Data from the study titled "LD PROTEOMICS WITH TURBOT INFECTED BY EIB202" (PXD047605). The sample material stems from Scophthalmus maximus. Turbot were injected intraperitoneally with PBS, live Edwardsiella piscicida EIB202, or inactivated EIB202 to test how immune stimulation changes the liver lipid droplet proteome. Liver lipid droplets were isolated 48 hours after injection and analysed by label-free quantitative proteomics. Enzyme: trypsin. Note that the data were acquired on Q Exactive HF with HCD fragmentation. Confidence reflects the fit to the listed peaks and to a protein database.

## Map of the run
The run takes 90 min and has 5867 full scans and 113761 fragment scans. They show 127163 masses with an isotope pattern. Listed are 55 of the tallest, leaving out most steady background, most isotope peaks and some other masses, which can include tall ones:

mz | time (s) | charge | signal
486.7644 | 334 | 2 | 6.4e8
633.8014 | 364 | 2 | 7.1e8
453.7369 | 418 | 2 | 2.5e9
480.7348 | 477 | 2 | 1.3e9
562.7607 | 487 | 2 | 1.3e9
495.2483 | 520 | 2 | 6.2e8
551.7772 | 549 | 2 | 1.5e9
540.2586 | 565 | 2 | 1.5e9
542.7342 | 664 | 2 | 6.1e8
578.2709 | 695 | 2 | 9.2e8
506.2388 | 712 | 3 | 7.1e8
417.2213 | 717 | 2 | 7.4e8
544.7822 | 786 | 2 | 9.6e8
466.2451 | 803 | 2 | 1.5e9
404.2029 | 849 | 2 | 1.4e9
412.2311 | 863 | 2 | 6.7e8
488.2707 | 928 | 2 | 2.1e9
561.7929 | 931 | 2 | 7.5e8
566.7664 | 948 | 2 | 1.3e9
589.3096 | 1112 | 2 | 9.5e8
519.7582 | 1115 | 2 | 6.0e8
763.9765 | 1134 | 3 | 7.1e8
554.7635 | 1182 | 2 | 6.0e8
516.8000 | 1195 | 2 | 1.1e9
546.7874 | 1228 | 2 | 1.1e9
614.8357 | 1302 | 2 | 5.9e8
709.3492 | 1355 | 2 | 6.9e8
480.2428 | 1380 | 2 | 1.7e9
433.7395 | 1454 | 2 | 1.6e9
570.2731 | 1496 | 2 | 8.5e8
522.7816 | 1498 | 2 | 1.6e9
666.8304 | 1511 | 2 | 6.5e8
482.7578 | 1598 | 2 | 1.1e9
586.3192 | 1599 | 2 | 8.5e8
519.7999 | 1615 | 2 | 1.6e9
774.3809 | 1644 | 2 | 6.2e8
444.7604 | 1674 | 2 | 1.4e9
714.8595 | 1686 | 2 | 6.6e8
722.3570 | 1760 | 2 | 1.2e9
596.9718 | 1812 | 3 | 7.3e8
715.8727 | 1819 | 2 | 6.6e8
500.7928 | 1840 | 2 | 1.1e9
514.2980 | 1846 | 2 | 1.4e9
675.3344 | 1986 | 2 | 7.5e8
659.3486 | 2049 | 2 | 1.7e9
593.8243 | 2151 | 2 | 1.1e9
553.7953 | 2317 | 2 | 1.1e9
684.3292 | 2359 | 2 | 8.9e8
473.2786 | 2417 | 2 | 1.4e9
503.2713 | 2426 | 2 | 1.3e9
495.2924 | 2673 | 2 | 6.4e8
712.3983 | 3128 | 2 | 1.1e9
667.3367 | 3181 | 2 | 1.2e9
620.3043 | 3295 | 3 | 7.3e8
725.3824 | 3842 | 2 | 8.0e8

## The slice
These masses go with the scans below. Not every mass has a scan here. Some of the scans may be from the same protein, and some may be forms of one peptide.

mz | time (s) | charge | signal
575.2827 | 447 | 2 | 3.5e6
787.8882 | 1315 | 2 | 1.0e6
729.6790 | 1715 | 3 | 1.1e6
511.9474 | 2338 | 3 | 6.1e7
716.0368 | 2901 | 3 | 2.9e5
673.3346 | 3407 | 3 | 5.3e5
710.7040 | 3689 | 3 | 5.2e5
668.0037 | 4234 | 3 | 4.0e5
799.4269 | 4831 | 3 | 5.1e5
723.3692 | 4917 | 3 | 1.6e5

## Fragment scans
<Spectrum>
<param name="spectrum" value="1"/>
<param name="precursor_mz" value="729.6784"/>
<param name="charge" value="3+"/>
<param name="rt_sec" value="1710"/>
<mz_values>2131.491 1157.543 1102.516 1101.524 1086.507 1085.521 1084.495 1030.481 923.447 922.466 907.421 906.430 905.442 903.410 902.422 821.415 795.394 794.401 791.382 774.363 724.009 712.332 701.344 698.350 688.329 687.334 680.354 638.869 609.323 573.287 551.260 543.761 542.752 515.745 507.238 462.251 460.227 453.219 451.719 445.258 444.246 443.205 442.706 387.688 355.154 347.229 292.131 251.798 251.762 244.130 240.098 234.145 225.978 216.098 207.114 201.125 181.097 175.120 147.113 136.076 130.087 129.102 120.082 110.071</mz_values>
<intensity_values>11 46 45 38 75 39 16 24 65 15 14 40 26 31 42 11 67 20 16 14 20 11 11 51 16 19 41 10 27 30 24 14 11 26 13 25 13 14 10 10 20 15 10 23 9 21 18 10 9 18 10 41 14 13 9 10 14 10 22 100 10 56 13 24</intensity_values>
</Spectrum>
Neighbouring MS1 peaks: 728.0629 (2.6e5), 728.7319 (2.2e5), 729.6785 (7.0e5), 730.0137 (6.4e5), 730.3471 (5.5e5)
Sequences that fit:
1) KDTVENSQQAYQN[+0.9840]AFDISK, probability 98%
What each peak is: imm F (120.08), y1-H2O (129.10), y1-NH3 (130.09), imm Y (136.08), y1 (147.11), TV internal (201.13), SQ internal (216.10), y2 (234.15), b2 (244.13), YQ internal (292.13), y3 (347.23), b7(2+) (387.69), b8-H2O(2+) (442.71), b8-NH3(2+) (443.21), b4 (444.25), b8(2+) (451.72), y8-H2O(2+) (453.22), y4 (462.25), b9-NH3(2+) (507.24), b9(2+) (515.75), b10-NH3(2+) (542.75), y9(2+) (543.76), b10(2+) (551.26), b5 (573.29), y5 (609.32), y6 (680.35), b6 (687.33), prec-NH3(3+) (724.01), b7 (774.36), y7 (795.39), b8 (902.42), y8-H2O (905.44), y8-NH3 (906.43), y8 (923.45), b9 (1030.48), b10-NH3 (1084.50), y9 (1086.51), b10 (1101.52), y10 (1157.54)

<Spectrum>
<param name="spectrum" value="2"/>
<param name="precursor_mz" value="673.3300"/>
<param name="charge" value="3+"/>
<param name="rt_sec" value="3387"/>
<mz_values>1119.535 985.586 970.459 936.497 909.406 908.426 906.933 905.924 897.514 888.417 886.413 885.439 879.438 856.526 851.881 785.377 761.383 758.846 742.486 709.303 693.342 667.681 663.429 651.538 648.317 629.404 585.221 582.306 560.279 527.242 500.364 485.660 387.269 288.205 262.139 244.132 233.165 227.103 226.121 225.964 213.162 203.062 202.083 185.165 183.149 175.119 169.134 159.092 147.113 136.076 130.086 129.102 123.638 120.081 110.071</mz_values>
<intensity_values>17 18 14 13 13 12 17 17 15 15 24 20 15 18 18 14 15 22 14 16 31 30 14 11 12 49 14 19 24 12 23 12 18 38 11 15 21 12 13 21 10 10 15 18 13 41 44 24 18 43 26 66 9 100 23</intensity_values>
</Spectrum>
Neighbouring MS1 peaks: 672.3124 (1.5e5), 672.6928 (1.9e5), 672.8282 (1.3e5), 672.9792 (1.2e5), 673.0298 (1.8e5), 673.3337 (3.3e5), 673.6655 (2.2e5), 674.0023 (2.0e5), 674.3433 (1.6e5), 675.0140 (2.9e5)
Sequences that fit:
1) KDPEGPFDM[+15.9949]ENLELLVR, probability 90%
What each peak is: imm F (120.08), y1 (175.12), b2-H2O (226.12), b2-NH3 (227.10), b2 (244.13), y3 (387.27), y4 (500.36), b5 (527.24), y5 (629.40), y6 (742.49), y7 (856.53), y15-NH3(2+) (879.44), y8 (985.59)

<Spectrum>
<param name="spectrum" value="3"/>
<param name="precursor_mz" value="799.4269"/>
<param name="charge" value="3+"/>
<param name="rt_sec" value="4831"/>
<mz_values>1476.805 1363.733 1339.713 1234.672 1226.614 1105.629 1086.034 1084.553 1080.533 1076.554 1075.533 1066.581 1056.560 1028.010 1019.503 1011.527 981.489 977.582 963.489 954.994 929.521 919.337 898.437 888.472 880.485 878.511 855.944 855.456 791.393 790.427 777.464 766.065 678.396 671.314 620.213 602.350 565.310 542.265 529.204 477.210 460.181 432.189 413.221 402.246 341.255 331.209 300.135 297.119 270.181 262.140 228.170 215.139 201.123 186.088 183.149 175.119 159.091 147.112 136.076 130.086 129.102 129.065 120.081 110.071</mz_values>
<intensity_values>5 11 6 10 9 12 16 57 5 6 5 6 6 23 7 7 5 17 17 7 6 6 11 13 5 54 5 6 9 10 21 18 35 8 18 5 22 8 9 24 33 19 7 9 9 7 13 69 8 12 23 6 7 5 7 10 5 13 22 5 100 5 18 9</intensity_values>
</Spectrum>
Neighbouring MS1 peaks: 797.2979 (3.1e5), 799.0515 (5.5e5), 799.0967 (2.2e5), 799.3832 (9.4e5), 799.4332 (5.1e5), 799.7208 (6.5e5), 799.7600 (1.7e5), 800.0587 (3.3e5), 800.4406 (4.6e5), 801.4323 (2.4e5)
Sequences that fit:
1) VKIESELQEIC[+57.0215]HDVLNLLDK isolated at M+1, probability 99%
What each peak is: imm H (110.07), y1-H2O (129.10), y1-NH3 (130.09), y1 (147.11), b2 (228.17), y2 (262.14), b3 (341.26), y5 (602.35), y19(3+) (766.07), b13(2+) (791.39), y14(2+) (855.46), y8 (929.52), y16(2+) (963.49), y17-NH3(2+) (1019.50), y17(2+) (1028.01), b9 (1056.56), y9 (1066.58), y18-H2O(2+) (1075.53), y18(2+) (1084.55), y10 (1226.61), y11 (1339.71)

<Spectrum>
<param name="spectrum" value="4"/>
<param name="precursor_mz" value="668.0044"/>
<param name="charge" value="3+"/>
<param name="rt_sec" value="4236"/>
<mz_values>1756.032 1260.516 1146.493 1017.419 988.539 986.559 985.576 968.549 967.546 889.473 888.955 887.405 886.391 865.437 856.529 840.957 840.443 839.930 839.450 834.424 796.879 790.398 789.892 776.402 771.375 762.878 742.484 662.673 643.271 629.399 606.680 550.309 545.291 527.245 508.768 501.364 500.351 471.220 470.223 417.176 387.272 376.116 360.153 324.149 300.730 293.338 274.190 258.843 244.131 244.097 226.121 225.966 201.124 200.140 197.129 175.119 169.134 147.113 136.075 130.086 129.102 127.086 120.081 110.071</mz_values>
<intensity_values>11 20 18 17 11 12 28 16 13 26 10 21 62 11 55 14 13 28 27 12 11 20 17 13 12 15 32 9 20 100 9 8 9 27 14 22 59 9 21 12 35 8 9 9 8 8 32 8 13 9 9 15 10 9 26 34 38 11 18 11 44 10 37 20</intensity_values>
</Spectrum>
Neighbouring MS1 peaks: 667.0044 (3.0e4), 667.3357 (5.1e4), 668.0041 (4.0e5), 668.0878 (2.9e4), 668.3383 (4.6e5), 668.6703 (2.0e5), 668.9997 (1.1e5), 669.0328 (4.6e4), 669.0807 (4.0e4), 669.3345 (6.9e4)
Against scan 2, the neutral mass is about 15.98 Da lighter. The peaks in common include that scan's b5, y1, y3, y4, y5, y6, y7 and y8.
Sequences that fit:
1) KDPEGPFDMENLELLVR, probability 99%
What each peak is: imm F (120.08), y1 (175.12), b2-H2O (226.12), b2 (244.13), y2 (274.19), b3-NH3 (324.15), PFD internal (360.15), DME internal (376.12), y3 (387.27), GPFD internal (417.18), b4 (470.22), y4 (500.35), b5 (527.25), y5 (629.40), PEGPFD internal (643.27), y6 (742.48), b7 (771.38), y7 (856.53), b8 (886.39), y8-H2O (967.55), y8-NH3 (968.55), y8 (985.58), b9 (1017.42), b10 (1146.49), b11 (1260.52)

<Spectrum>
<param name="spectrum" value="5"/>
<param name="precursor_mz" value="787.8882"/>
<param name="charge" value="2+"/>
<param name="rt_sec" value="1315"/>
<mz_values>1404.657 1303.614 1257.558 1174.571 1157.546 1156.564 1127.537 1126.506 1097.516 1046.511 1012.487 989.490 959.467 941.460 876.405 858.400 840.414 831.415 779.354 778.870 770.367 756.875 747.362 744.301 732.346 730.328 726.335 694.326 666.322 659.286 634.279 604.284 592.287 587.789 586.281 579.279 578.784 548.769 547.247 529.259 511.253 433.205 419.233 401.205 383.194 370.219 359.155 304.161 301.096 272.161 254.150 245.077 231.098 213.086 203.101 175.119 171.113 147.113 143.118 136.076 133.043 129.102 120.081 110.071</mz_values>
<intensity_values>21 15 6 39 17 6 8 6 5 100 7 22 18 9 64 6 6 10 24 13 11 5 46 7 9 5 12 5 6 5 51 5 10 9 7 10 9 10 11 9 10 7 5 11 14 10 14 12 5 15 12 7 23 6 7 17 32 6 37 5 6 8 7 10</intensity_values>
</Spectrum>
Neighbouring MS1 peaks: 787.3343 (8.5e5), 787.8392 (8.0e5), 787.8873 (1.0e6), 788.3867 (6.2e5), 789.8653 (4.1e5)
Sequences that fit:
1) AVTEQGLELSNEER, probability 99%
What each peak is: a2 (143.12), b2 (171.11), y1 (175.12), TE-CO internal (203.10), TE-H2O internal (213.09), TE internal (231.10), b3-H2O (254.15), b3 (272.16), y2 (304.16), TEQ internal (359.16), b4-H2O (383.19), b4 (401.21), y3 (433.21), b5-H2O (511.25), b5 (529.26), y4 (547.25), y10-H2O(2+) (578.78), y10-NH3(2+) (579.28), b6 (586.28), y10(2+) (587.79), y5 (634.28), y12-NH3(2+) (694.33), y6 (747.36), y7-H2O (858.40), y7 (876.41), y8 (989.49), y9 (1046.51), y10-H2O (1156.56), y10-NH3 (1157.55), y10 (1174.57), y11 (1303.61), y12 (1404.66)

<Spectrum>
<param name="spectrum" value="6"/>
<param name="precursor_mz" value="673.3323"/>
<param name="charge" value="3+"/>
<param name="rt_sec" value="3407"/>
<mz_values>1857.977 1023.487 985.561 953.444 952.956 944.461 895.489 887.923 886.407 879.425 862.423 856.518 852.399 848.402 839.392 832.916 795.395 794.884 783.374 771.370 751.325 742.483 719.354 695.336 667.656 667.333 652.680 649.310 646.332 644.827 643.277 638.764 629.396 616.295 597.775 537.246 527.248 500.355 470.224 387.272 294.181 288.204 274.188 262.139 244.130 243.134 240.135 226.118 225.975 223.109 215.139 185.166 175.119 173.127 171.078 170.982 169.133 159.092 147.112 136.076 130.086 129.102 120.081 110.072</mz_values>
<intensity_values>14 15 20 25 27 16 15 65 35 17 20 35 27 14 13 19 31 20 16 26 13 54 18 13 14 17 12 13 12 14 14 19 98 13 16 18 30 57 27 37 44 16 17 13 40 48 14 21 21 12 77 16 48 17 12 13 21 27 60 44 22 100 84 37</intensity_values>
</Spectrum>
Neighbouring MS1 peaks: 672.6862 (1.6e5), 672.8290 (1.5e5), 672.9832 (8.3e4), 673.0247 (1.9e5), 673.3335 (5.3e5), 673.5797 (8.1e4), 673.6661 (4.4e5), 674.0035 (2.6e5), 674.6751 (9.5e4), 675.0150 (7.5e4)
Same precursor as scan 2 and at about the same time. The peaks in common include that scan's b2, b5, y1, y3, y4, y5, y6 and y7.
Sequences that fit:
1) KDPEGPFDM[+15.9949]ENLELLVR, probability 99%
What each peak is: imm F (120.08), y1 (175.12), LE-CO internal (215.14), b2-H2O (226.12), LE internal (243.13), b2 (244.13), y2 (274.19), y3 (387.27), b4 (470.22), y4 (500.36), b5 (527.25), y5 (629.40), b11(2+) (638.76), PEGPFD internal (643.28), prec-H2O(3+) (667.33), prec-NH3(3+) (667.66), y6 (742.48), b13-NH3(2+) (751.33), b7 (771.37), y7 (856.52), y15-NH3(2+) (879.43), b8 (886.41), y15(2+) (887.92), y8 (985.56)

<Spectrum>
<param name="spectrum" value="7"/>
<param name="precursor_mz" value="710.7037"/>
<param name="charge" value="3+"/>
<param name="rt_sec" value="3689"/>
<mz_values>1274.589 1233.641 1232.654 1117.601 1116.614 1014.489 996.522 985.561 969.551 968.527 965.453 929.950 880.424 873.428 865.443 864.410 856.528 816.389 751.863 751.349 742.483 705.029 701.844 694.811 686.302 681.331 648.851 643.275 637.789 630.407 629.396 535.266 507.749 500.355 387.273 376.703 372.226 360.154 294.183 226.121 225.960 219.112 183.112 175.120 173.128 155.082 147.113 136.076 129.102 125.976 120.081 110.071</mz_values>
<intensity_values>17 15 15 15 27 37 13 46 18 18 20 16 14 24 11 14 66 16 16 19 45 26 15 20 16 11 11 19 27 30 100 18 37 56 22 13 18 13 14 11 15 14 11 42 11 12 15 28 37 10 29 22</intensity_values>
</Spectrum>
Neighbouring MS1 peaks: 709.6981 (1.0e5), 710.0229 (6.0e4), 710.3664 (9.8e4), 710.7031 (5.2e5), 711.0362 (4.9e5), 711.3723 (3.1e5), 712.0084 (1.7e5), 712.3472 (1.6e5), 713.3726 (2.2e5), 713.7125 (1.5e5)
Compared with scan 4, this peptide measures about 128.10 Da heavier. Recurring here: that scan's y1, y3, y4, y5, y6, y7 and y8. Moved by the same mass: scan 4's b2 to 372.23 (b3 here), b8 to 1014.49 (b9 here), b10 to 1274.59 (b11 here).
Sequences that fit:
1) KKDPEGPFDMENLELLVR, probability 99%
What each peak is: imm F (120.08), b2(2+) (129.10), GP internal (155.08), y1 (175.12), PFD internal (360.15), b3 (372.23), b7(2+) (376.70), y3 (387.27), y4 (500.36), b9(2+) (507.75), y5 (629.40), b11(2+) (637.79), PEGPFD internal (643.28), y11-NH3(2+) (681.33), b12-NH3(2+) (686.30), b12(2+) (694.81), prec-NH3(3+) (705.03), y6 (742.48), b13(2+) (751.35), y7 (856.53), y8-NH3 (968.53), y8 (985.56), b9 (1014.49), y9 (1116.61), b11 (1274.59)

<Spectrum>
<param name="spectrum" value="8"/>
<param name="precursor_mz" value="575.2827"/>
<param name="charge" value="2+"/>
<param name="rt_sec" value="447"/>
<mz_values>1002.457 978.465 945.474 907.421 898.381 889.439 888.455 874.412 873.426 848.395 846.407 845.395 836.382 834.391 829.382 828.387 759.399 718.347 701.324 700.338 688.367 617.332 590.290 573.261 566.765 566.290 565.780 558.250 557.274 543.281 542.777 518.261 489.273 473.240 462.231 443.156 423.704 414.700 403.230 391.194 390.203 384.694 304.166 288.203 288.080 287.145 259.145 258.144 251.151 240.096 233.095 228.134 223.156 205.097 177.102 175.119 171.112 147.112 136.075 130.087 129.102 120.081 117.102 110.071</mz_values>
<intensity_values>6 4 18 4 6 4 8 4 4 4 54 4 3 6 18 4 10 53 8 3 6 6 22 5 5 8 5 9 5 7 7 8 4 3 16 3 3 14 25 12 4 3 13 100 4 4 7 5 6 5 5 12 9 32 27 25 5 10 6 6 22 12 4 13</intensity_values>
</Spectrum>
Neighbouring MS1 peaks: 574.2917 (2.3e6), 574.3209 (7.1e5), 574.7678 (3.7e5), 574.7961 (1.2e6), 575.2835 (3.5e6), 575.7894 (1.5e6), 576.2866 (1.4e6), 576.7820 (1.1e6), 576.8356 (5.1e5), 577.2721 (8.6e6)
Sequences that fit:
1) GFVQQQASER, probability 90%
What each peak is: imm F (120.08), y1 (175.12), a2 (177.10), b2 (205.10), VQ internal (228.13), b3 (304.17), y3 (391.19), y7-H2O(2+) (414.70), y7(2+) (423.70), y4 (462.23), y8(2+) (473.24), y5-NH3 (573.26), y5 (590.29), y6-H2O (700.34), y6-NH3 (701.32), y6 (718.35), b8-NH3 (829.38), b8 (846.41), y8 (945.47)

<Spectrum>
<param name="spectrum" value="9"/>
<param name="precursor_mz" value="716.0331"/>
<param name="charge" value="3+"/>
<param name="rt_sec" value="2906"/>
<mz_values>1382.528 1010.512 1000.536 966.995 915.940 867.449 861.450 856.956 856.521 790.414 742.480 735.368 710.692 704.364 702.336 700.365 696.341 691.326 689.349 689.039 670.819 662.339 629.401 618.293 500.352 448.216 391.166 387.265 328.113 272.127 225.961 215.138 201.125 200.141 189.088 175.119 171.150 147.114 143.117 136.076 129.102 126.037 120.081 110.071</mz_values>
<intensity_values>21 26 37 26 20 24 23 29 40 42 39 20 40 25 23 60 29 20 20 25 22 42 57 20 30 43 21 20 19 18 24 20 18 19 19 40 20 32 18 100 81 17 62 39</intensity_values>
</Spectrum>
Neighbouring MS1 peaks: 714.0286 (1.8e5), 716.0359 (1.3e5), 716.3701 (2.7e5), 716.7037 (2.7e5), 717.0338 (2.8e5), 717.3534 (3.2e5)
Compared with scan 7, this peptide measures about 15.99 Da heavier. Recurring here: that scan's b2(2+), y1, y3, y4, y5, y6 and y7.
Sequences that fit:
1) KKDPEGPFDM[+15.9949]ENLELLVR, probability 90%
What each peak is: imm F (120.08), b2(2+) (129.10), y1 (175.12), y3 (387.27), y4 (500.35), y5 (629.40), y11-NH3(2+) (689.35), b7-NH3 (735.37), y6 (742.48), y7 (856.52)

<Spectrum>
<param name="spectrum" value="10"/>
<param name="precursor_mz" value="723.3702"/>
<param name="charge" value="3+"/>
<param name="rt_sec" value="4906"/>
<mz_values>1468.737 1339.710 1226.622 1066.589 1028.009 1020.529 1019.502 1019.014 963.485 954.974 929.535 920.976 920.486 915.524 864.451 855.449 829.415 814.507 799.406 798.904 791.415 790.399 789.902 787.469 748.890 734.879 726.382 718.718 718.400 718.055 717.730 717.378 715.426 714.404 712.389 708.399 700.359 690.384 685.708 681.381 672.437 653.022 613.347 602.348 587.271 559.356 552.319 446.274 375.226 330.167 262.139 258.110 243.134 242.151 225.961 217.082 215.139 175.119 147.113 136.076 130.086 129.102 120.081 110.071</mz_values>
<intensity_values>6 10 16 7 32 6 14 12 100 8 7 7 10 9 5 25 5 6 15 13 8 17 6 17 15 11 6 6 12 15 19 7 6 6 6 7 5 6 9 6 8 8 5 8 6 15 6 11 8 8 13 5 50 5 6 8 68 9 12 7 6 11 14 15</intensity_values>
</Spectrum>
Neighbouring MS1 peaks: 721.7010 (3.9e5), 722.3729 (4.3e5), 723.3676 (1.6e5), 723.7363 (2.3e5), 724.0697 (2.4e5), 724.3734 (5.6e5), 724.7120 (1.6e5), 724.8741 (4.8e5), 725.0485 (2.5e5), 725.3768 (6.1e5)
Sequences that fit:
1) IESELQEIC[+57.0215]HDVLNLLDK, probability 99%
What each peak is: imm H (110.07), y1-H2O (129.10), y1-NH3 (130.09), y1 (147.11), a2 (215.14), ES internal (217.08), LQ internal (242.15), b2 (243.13), QE internal (258.11), y2 (262.14), b3 (330.17), y3 (375.23), y5 (602.35), b6 (700.36), y6 (715.43), prec-H2O(3+) (717.38), y12(2+) (734.88), y13-H2O(2+) (789.90), y13-NH3(2+) (790.40), y13(2+) (798.90), y13(2+) 13C (799.41), y7 (814.51), y14(2+) (855.45), y8 (929.54), y16-NH3(2+) (954.97), y16(2+) (963.49), y17-H2O(2+) (1019.01), y17-NH3(2+) (1019.50), y17(2+) (1028.01), y9 (1066.59), y10 (1226.62), y11 (1339.71), y12 (1468.74)

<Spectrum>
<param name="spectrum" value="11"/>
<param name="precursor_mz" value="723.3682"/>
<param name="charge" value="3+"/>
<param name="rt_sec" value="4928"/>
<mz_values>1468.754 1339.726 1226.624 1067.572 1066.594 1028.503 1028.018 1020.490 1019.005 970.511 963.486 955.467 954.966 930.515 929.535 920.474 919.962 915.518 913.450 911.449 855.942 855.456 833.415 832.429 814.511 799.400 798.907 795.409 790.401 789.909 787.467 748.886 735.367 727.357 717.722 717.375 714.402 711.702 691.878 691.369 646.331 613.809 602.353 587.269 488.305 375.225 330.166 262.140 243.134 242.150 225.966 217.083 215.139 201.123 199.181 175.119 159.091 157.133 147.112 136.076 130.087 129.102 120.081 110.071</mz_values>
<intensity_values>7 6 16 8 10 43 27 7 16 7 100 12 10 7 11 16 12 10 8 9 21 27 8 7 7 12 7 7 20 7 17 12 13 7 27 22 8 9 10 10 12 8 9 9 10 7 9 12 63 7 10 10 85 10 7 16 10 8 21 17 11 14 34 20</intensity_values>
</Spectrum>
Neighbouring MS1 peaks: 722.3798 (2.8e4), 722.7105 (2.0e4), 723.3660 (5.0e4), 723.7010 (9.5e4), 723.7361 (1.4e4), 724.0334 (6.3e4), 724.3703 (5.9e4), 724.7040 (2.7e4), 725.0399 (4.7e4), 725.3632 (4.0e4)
Same precursor as scan 10 and at about the same time. Shared peaks include scan 10's y9, y10, y11, y12, y13(2+), y14(2+), y16(2+) and y17(2+).
Sequences that fit:
1) IESELQEIC[+57.0215]HDVLNLLDK, probability 99%
What each peak is: imm H (110.07), y1-H2O (129.10), y1-NH3 (130.09), y1 (147.11), a2 (215.14), ES internal (217.08), LQ internal (242.15), b2 (243.13), y2 (262.14), b3 (330.17), y3 (375.23), y4 (488.31), y5 (602.35), y10(2+) (613.81), prec-H2O(3+) (717.38), y13-H2O(2+) (789.91), y13-NH3(2+) (790.40), y13(2+) (798.91), y7 (814.51), y14(2+) (855.46), y15-NH3(2+) (911.45), y15(2+) (919.96), y8 (929.54), y16-NH3(2+) (954.97), y16-NH3(2+) 13C (955.47), y16(2+) (963.49), y17-H2O(2+) (1019.01), y17(2+) (1028.02), y9 (1066.59), y10 (1226.62), y11 (1339.73), y12 (1468.75)

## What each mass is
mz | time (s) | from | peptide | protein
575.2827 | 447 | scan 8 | GFVQQQASER | Putative indoleamine 2-3-dioxygenase 2-like (A0A2U9BTB3)
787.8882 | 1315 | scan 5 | AVTEQGLELSNEER | ywhaba
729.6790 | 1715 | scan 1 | KDTVENSQQAYQN[+0.9840]AFDISK | ywhaba
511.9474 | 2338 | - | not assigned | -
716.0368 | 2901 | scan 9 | KKDPEGPFDM[+15.9949]ENLELLVR | Putative indoleamine 2-3-dioxygenase 2-like (A0A2U9BTB3)
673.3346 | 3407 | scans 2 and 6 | KDPEGPFDM[+15.9949]ENLELLVR | Putative indoleamine 2-3-dioxygenase 2-like (A0A2U9BTB3)
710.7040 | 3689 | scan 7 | KKDPEGPFDMENLELLVR | Putative indoleamine 2-3-dioxygenase 2-like (A0A2U9BTB3)
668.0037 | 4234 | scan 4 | KDPEGPFDMENLELLVR | Putative indoleamine 2-3-dioxygenase 2-like (A0A2U9BTB3)
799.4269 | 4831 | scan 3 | VKIESELQEIC[+57.0215]HDVLNLLDK isolated at M+1 | ywhaba
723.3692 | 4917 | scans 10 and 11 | IESELQEIC[+57.0215]HDVLNLLDK | ywhaba

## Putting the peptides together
- Scans 1, 3, 5, 10 and 11: 4 peptides of Tyrosine 3-monooxygenase/tryptophan 5-monooxygenase activation protein, beta polypeptide a (ywhaba, A0A8D2ZJ25). These scans cover residues 31-44, 87-106 and 142-160 of its 251 residues.
- Scans 2, 4, 6, 7, 8 and 9: 3 peptides of Putative indoleamine 2-3-dioxygenase 2-like (SMAX5B_011010, A0A2U9BTB3). These scans cover residues 138-155 and 317-326 of its 434 residues.